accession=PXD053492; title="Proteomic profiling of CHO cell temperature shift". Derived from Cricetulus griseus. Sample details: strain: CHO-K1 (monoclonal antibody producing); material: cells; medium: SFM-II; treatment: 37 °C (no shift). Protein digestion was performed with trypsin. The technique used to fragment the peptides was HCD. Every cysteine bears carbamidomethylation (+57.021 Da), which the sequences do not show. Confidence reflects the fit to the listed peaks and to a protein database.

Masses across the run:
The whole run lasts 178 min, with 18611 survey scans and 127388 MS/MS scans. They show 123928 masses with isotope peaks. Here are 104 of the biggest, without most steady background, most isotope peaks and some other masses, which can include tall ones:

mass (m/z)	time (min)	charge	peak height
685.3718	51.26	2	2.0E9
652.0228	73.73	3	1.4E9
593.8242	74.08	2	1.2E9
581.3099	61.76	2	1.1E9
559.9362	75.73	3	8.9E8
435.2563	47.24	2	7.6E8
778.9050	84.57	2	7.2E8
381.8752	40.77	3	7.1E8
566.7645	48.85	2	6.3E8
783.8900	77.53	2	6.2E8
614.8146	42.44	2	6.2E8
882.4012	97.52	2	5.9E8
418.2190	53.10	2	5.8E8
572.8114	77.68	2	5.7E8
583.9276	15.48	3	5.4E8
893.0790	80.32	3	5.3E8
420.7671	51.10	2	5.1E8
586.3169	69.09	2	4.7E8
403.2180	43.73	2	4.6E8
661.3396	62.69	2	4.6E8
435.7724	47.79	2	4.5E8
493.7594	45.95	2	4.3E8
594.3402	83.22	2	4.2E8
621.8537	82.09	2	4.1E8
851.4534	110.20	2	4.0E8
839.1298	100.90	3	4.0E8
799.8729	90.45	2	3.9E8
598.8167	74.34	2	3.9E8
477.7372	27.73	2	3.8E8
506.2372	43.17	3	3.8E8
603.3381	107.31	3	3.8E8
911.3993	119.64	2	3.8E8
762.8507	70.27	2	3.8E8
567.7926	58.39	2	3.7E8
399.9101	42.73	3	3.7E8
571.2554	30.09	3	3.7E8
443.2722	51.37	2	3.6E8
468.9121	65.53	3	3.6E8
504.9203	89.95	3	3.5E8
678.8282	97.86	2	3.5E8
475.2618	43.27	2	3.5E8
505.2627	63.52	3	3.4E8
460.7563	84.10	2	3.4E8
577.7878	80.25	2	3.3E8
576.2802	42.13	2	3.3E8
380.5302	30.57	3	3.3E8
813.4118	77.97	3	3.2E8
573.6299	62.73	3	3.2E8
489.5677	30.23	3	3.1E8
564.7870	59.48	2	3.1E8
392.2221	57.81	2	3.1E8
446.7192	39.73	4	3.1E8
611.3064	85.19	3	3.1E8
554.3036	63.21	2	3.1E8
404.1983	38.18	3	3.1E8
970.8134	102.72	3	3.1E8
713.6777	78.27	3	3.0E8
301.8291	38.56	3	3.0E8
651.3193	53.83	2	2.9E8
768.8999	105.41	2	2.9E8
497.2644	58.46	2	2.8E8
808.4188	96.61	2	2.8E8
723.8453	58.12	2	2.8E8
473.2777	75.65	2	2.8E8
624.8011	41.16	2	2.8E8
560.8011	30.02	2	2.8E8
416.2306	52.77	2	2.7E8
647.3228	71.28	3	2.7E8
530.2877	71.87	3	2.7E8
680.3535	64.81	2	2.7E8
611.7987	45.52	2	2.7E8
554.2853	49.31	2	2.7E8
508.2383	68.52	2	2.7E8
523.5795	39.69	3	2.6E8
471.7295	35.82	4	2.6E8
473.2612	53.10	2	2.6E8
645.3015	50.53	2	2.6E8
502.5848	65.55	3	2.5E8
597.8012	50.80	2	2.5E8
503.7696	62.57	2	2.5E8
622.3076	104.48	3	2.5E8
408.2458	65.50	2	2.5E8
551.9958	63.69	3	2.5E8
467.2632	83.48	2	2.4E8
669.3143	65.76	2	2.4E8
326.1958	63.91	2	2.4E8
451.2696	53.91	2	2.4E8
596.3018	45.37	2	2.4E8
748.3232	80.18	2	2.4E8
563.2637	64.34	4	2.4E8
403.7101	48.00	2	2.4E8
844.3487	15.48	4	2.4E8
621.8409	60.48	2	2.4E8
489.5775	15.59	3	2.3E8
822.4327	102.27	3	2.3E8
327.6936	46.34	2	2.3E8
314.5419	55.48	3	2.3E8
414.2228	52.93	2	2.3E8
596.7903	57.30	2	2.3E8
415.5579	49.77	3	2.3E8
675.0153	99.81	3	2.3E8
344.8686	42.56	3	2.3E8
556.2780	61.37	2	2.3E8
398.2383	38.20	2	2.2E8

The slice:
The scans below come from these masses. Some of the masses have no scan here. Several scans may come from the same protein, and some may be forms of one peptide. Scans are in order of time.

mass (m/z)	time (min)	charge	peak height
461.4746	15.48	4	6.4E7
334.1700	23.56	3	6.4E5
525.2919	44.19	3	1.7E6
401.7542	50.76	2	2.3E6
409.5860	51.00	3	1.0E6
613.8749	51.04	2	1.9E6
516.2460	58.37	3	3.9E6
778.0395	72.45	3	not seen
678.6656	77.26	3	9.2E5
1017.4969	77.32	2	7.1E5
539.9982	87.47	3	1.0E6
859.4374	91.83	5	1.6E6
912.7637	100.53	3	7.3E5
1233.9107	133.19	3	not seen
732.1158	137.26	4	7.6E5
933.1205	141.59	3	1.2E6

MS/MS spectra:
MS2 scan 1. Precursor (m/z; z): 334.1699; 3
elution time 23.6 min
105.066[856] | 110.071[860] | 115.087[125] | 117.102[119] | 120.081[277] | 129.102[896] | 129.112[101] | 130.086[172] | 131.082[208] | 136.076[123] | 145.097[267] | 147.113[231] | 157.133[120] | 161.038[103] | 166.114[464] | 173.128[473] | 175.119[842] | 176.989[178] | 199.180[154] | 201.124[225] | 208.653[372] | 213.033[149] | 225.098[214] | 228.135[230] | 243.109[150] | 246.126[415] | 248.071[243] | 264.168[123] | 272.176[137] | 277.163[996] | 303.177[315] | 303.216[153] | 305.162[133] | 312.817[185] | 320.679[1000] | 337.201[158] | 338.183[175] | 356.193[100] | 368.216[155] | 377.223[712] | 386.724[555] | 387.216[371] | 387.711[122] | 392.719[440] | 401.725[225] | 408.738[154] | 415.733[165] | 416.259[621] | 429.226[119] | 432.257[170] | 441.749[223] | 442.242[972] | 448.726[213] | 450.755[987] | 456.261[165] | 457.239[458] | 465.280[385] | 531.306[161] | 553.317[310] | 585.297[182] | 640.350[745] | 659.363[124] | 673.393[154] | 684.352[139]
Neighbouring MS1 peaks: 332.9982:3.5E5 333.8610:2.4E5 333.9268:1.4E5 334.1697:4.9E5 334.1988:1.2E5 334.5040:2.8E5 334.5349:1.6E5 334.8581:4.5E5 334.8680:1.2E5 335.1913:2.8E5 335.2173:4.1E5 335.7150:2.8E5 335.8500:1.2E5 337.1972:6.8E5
Putative peptide: SCLSHLQR
Probability: 99%
From: Protein zwilch (Zwilch, A0A8C2MFH8)
Peak identities:
- y1, 175.12
- y2, 303.18
- y3, 416.26
- y4, 553.32
- y4²⁺, 277.16
- y5, 640.35
- y5²⁺, 320.68
- y6²⁺, 377.22
- y7²⁺, 457.24
- y7³⁺, 305.16
- b2, 248.07
- y6-H2O²⁺, 368.22
- y7-NH3²⁺, 448.73
- LSH internal, 338.18
- imm. H, 110.07
- imm. R, 129.11

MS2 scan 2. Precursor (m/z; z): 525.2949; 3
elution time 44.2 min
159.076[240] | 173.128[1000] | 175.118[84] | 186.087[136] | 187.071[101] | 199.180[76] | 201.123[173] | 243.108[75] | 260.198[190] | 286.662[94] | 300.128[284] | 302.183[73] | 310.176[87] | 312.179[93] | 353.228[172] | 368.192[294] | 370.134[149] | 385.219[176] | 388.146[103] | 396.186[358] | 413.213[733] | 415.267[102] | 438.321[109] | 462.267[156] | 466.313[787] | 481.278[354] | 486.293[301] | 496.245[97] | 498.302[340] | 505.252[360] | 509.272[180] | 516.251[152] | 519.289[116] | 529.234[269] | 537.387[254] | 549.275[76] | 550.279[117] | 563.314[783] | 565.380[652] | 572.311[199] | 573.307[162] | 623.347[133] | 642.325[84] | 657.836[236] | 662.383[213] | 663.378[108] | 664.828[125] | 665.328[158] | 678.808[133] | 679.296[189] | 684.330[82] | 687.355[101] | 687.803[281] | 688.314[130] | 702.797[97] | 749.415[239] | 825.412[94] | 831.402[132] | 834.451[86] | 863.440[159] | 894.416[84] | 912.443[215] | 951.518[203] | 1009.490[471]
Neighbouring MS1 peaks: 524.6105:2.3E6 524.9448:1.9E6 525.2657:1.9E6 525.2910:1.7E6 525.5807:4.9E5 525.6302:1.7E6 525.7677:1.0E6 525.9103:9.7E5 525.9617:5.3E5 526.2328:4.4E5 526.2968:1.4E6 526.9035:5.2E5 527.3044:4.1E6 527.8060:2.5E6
Putative peptide: RPVLVPSSDHPELK
Probability: 99%
From: Kinesin family member 4 (Kif4a, A0A8C2ME11)
Peak identities:
- y2, 260.20
- y4, 486.29
- y5, 623.35
- y5²⁺, 312.18
- y7, 825.41
- y7²⁺, 413.21
- y8, 912.44
- y9, 1009.49
- y9²⁺, 505.25
- b3, 353.23
- b4, 466.31
- b5, 565.38
- b9, 951.52
- b12²⁺, 657.84
- y8-H2O, 894.42
- y9-H2O²⁺, 496.25
- a4, 438.32
- a5, 537.39
- precursor-H2O³⁺, 519.29
Likely also present: DANSVTSSLR/2 at m/z 525.26, with y1 175.12, b2 187.07, b4 388.15, y4 462.27, y5 563.31, y6 662.38, y7 749.42

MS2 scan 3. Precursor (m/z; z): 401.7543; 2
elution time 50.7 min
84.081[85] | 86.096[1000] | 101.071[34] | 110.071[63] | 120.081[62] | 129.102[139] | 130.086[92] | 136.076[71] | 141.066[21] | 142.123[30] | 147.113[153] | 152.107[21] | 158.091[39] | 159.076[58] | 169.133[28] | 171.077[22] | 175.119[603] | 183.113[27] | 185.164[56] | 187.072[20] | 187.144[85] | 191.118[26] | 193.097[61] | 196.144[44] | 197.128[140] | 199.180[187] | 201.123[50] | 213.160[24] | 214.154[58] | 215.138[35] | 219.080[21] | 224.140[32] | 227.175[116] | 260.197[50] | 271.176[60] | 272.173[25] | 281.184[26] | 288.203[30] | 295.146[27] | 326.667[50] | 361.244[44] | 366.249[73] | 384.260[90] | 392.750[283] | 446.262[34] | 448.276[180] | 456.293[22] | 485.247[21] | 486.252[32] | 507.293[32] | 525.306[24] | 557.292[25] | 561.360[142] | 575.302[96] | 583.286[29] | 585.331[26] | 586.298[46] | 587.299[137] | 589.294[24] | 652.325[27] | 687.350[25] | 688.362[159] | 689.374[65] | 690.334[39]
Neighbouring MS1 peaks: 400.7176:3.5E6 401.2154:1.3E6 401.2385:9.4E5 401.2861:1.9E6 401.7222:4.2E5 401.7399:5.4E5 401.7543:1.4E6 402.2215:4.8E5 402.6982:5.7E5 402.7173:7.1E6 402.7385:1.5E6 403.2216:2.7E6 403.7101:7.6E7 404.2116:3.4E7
Putative peptide: QLLSTLK
Probability: 98%
From: Kinesin family member 4 (Kif4a, A0A8C2ME11)
Peak identities:
- y1, 147.11
- y2, 260.20
- y3, 361.24
- y4, 448.28
- y5, 561.36
- y5²⁺, 281.18
- y1-H2O, 129.10
- y1-NH3, 130.09
- b2-H2O, 224.14
- b5-H2O, 525.31
- a1, 101.07
- a2, 214.15
- precursor-H2O²⁺, 392.75
- imm. K-NH3, 84.08
- imm. L/I, 86.10

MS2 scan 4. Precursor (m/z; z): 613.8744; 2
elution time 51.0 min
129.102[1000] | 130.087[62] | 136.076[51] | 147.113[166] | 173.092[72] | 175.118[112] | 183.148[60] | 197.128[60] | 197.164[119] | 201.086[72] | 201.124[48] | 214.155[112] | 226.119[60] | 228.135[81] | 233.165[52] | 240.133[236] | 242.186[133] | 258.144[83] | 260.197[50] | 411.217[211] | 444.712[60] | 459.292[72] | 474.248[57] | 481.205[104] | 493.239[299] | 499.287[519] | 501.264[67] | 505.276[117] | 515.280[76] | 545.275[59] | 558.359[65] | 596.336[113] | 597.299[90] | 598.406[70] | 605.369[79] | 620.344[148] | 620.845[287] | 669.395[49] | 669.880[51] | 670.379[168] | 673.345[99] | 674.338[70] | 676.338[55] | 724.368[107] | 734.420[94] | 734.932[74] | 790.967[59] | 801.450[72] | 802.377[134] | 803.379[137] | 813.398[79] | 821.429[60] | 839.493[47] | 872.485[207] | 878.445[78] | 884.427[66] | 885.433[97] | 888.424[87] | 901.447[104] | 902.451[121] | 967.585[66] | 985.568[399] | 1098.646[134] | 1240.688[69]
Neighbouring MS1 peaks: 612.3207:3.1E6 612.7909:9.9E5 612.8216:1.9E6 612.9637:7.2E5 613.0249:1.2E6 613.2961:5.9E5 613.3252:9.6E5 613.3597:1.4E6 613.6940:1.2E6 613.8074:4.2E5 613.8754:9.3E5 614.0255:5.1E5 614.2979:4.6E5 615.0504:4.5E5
Putative peptide: KILAQDVAQLK
Probability: 99%
From: Kinesin family member 4 (Kif4a, A0A8C2ME11)
Peak identities:
- y1, 147.11
- y2, 260.20
- y4, 459.29
- y5, 558.36
- y7, 801.45
- y8, 872.49
- y9, 985.57
- y10, 1098.65
- b2, 242.19
- b6, 669.40
- b8, 839.49
- y1-H2O, 129.10
- y1-NH3, 130.09
- precursor-NH3²⁺, 605.37
Likely also present: GTVIKVPLKVEQANNAR/3 at m/z 613.02, with y1 175.12, b3 258.14, y5 545.28, y7 802.38, y8 901.45

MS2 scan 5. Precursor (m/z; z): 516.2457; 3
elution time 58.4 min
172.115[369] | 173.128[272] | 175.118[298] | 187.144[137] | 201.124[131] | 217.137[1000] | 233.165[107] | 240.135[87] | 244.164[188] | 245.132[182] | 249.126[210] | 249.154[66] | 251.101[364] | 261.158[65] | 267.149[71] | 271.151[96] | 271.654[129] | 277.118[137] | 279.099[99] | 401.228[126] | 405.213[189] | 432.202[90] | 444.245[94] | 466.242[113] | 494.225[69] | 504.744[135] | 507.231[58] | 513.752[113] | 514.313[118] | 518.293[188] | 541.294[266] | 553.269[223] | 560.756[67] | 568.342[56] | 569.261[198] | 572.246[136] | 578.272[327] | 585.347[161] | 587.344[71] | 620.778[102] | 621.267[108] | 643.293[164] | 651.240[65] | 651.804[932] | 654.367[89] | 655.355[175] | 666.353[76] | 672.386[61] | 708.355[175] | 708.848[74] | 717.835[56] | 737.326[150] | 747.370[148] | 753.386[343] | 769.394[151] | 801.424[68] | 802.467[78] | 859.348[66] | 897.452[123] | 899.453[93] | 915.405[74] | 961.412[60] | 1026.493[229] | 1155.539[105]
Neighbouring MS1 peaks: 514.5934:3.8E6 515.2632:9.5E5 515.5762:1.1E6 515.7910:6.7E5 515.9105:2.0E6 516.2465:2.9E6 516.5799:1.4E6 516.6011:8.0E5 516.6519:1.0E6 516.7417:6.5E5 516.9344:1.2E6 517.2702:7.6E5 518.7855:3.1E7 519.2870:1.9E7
Putative peptide: MLFEEQNHLTER
Probability: 99%
From: Kinesin family member 4 (Kif4a, A0A8C2ME11)
Peak identities:
- y1, 175.12
- y3, 405.21
- y4, 518.29
- y5, 655.36
- y6, 769.39
- y7, 897.45
- y8, 1026.49
- y8²⁺, 513.75
- y9, 1155.54
- y9²⁺, 578.27
- y10²⁺, 651.80
- y11²⁺, 708.36
- b2, 245.13
- y8-H2O²⁺, 504.74
- y9-H2O²⁺, 569.26
- y10-NH3²⁺, 643.29
- a2, 217.14
- LF-CO internal, 233.17
- LF internal, 261.16
- FE internal, 277.12
- NHLT internal, 466.24

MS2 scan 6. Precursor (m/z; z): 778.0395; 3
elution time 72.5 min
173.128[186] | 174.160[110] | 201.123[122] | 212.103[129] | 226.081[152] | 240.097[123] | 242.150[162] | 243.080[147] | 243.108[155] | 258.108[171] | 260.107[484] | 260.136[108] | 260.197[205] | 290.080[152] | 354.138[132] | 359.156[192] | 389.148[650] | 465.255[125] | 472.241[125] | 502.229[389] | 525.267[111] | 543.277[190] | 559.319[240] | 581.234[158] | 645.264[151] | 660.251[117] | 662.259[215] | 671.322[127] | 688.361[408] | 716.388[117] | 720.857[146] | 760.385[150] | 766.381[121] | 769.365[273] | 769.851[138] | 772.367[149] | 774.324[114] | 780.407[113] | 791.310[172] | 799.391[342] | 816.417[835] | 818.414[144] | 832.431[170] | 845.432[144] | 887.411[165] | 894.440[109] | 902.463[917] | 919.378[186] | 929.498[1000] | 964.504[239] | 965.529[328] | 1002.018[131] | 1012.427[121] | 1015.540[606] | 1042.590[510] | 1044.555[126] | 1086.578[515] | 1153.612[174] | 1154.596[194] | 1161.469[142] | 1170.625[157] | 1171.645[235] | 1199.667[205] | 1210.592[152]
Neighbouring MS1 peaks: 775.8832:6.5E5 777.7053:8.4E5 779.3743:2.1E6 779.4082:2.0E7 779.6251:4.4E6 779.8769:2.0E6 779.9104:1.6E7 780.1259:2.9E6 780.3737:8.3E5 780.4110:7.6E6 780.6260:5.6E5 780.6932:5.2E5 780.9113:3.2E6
Putative peptide: MQEICEQNQQLLQENNAIK via the M+1 peak
Probability: 99%
From: Kinesin family member 4 (Kif4a, A0A8C2ME11)
Peak identities:
- y2, 260.20
- y5, 559.32
- y6, 688.36
- y7, 816.42
- y8, 929.50
- y8²⁺, 465.26
- y9, 1042.59
- y10, 1170.63
- b2, 260.11
- b3, 389.15
- b4, 502.23
- b5, 662.26
- b6, 791.31
- b7, 919.38
- b9, 1161.47
- y7-NH3, 799.39
- y10-NH3, 1153.61
- b2-NH3, 243.08
- QE-H2O internal, 240.10
- QL internal, 242.15
- QN internal, 243.11
- QE internal, 258.11
- CE internal, 290.08

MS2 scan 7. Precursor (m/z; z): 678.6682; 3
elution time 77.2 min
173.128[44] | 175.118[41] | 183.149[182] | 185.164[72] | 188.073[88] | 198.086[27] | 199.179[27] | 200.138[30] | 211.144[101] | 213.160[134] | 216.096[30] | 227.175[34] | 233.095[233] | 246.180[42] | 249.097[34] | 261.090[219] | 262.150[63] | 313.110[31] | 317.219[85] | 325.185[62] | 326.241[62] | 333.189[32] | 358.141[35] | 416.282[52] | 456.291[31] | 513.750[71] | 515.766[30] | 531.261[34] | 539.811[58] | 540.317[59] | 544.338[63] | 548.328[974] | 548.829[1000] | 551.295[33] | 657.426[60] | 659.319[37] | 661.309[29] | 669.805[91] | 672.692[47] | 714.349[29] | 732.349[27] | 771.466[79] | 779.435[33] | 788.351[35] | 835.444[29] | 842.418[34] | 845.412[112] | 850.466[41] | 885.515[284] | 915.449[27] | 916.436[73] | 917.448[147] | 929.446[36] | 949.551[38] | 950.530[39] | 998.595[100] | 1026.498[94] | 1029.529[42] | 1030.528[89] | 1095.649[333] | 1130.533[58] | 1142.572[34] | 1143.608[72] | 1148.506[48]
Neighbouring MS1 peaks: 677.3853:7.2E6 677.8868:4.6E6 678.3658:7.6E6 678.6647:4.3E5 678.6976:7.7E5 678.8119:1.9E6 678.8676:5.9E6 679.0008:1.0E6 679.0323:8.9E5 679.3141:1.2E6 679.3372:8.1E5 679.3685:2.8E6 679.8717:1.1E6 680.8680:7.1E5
Putative peptide: TVLVASDTVSCLEQGNNAR
Probability: 90%
From: Kinesin family member 4 (Kif4a, A0A8C2ME11)
Peak identities:
- y1, 175.12
- y5, 531.26
- y6, 659.32
- y10, 1148.51
- a2, 173.13
Likely also present: MEPLNNLQVAVK/2 at m/z 678.37, with y2 246.18, b2 261.09, y3 317.22, b3 358.14, y4 416.28, y6 657.43, y7 771.47, y8 885.52, y9 998.60, y10 1095.65

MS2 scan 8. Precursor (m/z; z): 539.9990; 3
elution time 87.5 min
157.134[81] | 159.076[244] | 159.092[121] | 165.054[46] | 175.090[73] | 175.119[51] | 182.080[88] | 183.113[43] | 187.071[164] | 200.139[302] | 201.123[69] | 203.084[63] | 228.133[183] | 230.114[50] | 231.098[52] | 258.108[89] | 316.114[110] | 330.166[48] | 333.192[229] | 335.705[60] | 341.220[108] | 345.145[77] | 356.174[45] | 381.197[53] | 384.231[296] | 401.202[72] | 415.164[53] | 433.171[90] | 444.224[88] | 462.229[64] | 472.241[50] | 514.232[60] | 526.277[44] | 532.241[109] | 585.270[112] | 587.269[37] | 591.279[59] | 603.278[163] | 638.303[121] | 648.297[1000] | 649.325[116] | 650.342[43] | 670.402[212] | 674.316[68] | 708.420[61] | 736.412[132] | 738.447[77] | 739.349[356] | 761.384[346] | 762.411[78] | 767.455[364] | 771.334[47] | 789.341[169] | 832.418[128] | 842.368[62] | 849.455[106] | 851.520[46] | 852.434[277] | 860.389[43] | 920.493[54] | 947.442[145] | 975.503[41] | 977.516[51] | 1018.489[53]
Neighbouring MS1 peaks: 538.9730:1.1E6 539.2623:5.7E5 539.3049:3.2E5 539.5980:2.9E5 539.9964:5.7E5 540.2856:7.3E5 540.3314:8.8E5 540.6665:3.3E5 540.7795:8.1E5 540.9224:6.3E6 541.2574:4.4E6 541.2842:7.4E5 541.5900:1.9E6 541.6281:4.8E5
Putative peptide: IKQPVTALPPLWVR
Probability: 90%
From: Protein zwilch (Zwilch, A0A8C2MFH8)
Peak identities:
- y1, 175.12
- y5, 670.40
- y5²⁺, 335.71
- y6, 767.46
- y6²⁺, 384.23
- b7, 738.45
- imm. W, 159.09
Likely also present: MATEVAADALGEEWK/3 at m/z 540.92, with b2 203.08, y2 333.19, b4 433.17, b5 532.24, y4 591.28, b6 603.28, y5 648.30, b7 674.32, y6 761.38, b8 789.34, y7 832.42, y8 947.44, y9 1018.49

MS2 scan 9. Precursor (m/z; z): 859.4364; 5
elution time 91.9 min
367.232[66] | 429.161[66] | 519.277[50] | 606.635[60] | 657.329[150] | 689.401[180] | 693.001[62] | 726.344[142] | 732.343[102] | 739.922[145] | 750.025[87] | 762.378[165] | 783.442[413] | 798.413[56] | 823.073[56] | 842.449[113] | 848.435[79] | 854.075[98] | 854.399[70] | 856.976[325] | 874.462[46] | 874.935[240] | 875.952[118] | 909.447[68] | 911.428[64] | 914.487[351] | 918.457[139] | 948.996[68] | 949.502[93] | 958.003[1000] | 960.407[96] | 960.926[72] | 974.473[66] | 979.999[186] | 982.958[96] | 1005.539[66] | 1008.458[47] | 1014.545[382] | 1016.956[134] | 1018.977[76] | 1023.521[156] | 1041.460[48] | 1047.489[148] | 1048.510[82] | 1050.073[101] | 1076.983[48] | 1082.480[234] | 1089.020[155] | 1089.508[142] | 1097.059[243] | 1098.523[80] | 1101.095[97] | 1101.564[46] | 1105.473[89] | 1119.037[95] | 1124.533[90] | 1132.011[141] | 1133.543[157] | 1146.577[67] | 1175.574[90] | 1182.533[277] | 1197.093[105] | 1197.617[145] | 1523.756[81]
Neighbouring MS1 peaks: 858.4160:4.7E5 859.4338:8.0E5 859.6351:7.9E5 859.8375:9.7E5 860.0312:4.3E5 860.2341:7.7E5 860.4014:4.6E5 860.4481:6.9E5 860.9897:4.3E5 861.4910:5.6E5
Putative peptide: VLLEKEETSHVEEPQSEETAISDFSTGENVRPLALPVGR
Probability: 90%
From: Protein zwilch (Zwilch, A0A8C2MFH8)
Peak identities:
- y13²⁺, 689.40
- y14²⁺, 739.92
- y15²⁺, 783.44
- y16²⁺, 856.98
- y17²⁺, 914.49
- y18²⁺, 958.00
- y19²⁺, 1014.55
- y20²⁺, 1050.07
- b13, 1523.76
- b13²⁺, 762.38
- b15²⁺, 874.94
- b16²⁺, 918.46
- b17²⁺, 982.96
- b18²⁺, 1047.49
- b19³⁺, 732.34
- b20²⁺, 1133.54
- y18-H2O²⁺, 949.00
- y18-NH3²⁺, 949.50
- y19-H2O²⁺, 1005.54
- b16-H2O²⁺, 909.45
- b17-NH3²⁺, 974.47
- b19-H2O²⁺, 1089.02
- b19-NH3²⁺, 1089.51
- b20-H2O²⁺, 1124.53
- LPVG internal, 367.23

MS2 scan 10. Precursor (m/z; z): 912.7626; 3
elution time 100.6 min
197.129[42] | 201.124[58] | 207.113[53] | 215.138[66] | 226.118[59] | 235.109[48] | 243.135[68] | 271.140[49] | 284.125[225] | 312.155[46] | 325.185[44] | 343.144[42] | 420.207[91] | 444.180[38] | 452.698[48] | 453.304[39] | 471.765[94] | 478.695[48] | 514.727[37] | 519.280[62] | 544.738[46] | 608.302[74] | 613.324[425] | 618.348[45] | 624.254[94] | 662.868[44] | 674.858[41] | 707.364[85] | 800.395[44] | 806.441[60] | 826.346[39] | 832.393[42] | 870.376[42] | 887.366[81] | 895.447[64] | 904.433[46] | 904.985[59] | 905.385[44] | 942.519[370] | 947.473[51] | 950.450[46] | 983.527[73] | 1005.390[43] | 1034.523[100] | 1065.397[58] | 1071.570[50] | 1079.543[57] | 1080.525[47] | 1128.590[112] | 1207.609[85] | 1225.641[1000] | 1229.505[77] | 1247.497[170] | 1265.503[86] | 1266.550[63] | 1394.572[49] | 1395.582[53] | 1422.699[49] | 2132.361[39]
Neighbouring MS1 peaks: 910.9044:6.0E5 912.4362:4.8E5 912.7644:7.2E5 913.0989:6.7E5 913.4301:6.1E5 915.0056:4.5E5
Putative peptide: EISEGCQTCLSFVPGEPQVVVGTDK
Probability: 99%
From: Kinesin family member 4 (Kif4a, A0A8C2ME11)
Peak identities:
- y4, 420.21
- y5, 519.28
- y6, 618.35
- y9, 942.52
- y9²⁺, 471.77
- y10, 1071.57
- y11, 1128.59
- y12, 1225.64
- y12²⁺, 613.32
- y13²⁺, 662.87
- b2, 243.14
- b8, 905.39
- b9, 1065.40
- b11, 1265.50
- y12-H2O, 1207.61
- b3-H2O, 312.16
- b8-H2O, 887.37
- b11-H2O, 1247.50
- b12-H2O, 1394.57
- b12-NH3, 1395.58
- a2, 215.14
- VP internal, 197.13
- IS internal, 201.12
- SF-CO internal, 207.11
- PQ internal, 226.12
- SF internal, 235.11
- PGE internal, 284.13
- PQV internal, 325.19
- PGEPQV internal, 608.30

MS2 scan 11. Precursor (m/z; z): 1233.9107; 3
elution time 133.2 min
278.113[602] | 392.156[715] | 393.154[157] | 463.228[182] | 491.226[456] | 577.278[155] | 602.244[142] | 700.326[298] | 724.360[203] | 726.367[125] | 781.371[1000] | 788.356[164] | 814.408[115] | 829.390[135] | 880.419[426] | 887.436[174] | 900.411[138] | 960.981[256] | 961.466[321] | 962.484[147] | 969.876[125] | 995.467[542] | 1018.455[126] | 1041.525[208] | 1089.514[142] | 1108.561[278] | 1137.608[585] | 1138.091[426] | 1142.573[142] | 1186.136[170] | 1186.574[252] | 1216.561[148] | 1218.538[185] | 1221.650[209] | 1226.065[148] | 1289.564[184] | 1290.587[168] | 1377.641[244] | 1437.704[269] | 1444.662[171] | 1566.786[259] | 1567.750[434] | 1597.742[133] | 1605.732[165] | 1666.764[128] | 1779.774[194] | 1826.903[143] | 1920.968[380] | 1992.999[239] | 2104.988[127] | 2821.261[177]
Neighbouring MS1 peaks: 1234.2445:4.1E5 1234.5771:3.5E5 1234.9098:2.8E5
Putative peptide: NYNVPYEPDSVVMAEAPTGVETDLIDVGFTDDVK
Probability: 90%
From: IST1 homolog (Ist1, A0A9J7K738)
Peak identities:
- y5, 577.28
- y6, 724.36
- y7, 781.37
- y9, 995.47
- y10, 1108.56
- y11, 1221.65
- y13, 1437.70
- y18, 1920.97
- y18²⁺, 960.98
- b2, 278.11
- b3, 392.16
- b4, 491.23
- b12, 1377.64
- b16, 1779.77
- a4, 463.23
- PYEPD internal, 602.24

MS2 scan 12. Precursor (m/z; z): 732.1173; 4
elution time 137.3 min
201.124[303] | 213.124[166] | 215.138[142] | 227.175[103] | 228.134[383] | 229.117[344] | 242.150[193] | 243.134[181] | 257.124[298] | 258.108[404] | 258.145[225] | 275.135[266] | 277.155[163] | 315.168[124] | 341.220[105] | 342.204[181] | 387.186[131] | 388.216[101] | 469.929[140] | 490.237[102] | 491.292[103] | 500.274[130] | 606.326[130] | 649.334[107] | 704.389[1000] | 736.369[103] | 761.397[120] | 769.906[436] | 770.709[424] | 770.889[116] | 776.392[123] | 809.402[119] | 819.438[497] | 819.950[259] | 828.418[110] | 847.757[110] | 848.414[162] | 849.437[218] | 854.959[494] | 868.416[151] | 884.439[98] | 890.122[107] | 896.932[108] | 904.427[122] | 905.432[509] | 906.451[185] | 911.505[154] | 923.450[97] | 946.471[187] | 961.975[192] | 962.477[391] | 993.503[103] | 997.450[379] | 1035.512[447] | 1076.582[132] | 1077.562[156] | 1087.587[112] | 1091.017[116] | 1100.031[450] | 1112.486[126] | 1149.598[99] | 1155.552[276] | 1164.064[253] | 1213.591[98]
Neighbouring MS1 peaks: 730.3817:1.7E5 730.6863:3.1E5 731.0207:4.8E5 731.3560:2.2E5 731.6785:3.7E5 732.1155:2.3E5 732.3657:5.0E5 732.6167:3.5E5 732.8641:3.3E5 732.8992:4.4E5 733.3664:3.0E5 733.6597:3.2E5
Putative peptide: SAVELVQEFLNDLNKLDEFDDSTRK
Probability: 99%
From: Protein zwilch (Zwilch, A0A8C2MFH8)
Peak identities:
- y4, 491.29
- y5, 606.33
- y7, 868.42
- y8, 997.45
- y9, 1112.49
- y14²⁺, 848.41
- y15²⁺, 905.43
- y16²⁺, 961.98
- y17²⁺, 1035.51
- y18²⁺, 1100.03
- y19²⁺, 1164.06
- y20²⁺, 1213.59
- y20³⁺, 809.40
- y22³⁺, 890.12
- b3, 258.15
- b4, 387.19
- b5, 500.27
- y8-H2O²⁺, 490.24
- y15-NH3²⁺, 896.93
- y18-H2O²⁺, 1091.02
- y19-NH3²⁺, 1155.55
- LVQ internal, 341.22
- VEL internal, 342.20
- y16²⁺ iso1, 962.48

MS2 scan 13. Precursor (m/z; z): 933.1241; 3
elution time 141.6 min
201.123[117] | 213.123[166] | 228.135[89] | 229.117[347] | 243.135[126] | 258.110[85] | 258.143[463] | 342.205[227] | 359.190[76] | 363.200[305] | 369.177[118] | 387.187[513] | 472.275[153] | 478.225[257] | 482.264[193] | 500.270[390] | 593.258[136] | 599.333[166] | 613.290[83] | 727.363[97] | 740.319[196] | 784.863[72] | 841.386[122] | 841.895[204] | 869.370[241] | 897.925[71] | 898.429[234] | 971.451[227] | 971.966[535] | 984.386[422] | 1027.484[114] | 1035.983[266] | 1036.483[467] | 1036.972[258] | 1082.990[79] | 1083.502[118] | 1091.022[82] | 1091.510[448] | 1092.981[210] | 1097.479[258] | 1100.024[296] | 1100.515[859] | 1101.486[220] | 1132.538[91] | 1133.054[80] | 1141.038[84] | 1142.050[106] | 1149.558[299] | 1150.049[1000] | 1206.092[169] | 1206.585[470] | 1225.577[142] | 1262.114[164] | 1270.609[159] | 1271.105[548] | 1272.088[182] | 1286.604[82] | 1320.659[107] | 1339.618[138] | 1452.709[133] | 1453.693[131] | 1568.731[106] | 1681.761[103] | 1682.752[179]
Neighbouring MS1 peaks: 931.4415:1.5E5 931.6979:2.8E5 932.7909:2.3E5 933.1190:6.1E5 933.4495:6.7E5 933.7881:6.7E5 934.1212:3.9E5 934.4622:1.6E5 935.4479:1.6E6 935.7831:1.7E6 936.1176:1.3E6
Compared with scan 12, this peptide measures about 128.09 Da lighter. The peaks in common include that scan's b3, b4 and b5. Shifted by that mass: that scan's y4 to 363.20 (y3 here), y5 to 478.23 (y4 here), y7 to 740.32 (y6 here), y8 to 869.37 (y7 here), y9 to 984.39 (y8 here).
Putative peptide: SAVELVQEFLNDLNKLDEFDDSTR
Probability: 99%
From: Protein zwilch (Zwilch, A0A8C2MFH8)
Peak identities:
- y3, 363.20
- y4, 478.23
- y5, 593.26
- y6, 740.32
- y7, 869.37
- y8, 984.39
- y9, 1097.48
- y10, 1225.58
- y10²⁺, 613.29
- y11, 1339.62
- y12, 1452.71
- y14, 1681.76
- y14²⁺, 841.39
- y15²⁺, 897.93
- y16²⁺, 971.45
- y17²⁺, 1035.98
- y18²⁺, 1100.02
- y19²⁺, 1149.56
- y20²⁺, 1206.09
- y21²⁺, 1270.61
- b3, 258.14
- b4, 387.19
- b5, 500.27
- b6, 599.33
- y17-NH3²⁺, 1027.48
- y18-H2O²⁺, 1091.02
- y18-NH3²⁺, 1091.51
- y19-NH3²⁺, 1141.04
- y21-NH3²⁺, 1262.11
- b4-H2O, 369.18
- b5-H2O, 482.26
- a4, 359.19
- a5, 472.28
- VE-CO internal, 201.12
- VQ internal, 228.14
- VE internal, 229.12
- EL internal, 243.14
- QE internal, 258.11
- VEL internal, 342.21
- y14²⁺ iso1, 841.90
- y17²⁺ iso1, 1036.48
- y20²⁺ iso1, 1206.59
- y14 iso1, 1682.75

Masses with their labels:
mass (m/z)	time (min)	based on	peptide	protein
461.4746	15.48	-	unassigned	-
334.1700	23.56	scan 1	SCLSHLQR	Zwilch
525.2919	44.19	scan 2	RPVLVPSSDHPELK	Kif4a
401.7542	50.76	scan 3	QLLSTLK	Kif4a
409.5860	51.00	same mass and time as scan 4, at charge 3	KILAQDVAQLK	Kif4a
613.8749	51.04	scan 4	KILAQDVAQLK	Kif4a
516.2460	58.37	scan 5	MLFEEQNHLTER	Kif4a
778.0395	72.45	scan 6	MQEICEQNQQLLQENNAIK via the M+1 peak	Kif4a
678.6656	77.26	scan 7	TVLVASDTVSCLEQGNNAR	Kif4a
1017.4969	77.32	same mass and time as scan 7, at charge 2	TVLVASDTVSCLEQGNNAR	Kif4a
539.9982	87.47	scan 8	IKQPVTALPPLWVR	Zwilch
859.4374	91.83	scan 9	VLLEKEETSHVEEPQSEETAISDFSTGENVRPLALPVGR	Zwilch
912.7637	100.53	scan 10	EISEGCQTCLSFVPGEPQVVVGTDK	Kif4a
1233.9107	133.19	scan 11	NYNVPYEPDSVVMAEAPTGVETDLIDVGFTDDVK	Ist1
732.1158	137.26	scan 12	SAVELVQEFLNDLNKLDEFDDSTRK	Zwilch
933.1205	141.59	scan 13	SAVELVQEFLNDLNKLDEFDDSTR	Zwilch

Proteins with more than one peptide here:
- Scans 1, 8, 9, 12 and 13: 5 peptides of Protein zwilch (Zwilch, A0A8C2MFH8). These scans cover residues 67-105, 126-139, 260-267 and 294-318 of its 591 residues.
- Scans 2, 3, 4, 5, 6, 7 and 10: 7 peptides of Kinesin family member 4 (Kif4a, A0A8C2ME11). These scans cover residues 23-47, 181-199, 776-786, 905-916, 962-968, 977-995 and 1182-1195 of its 1231 residues.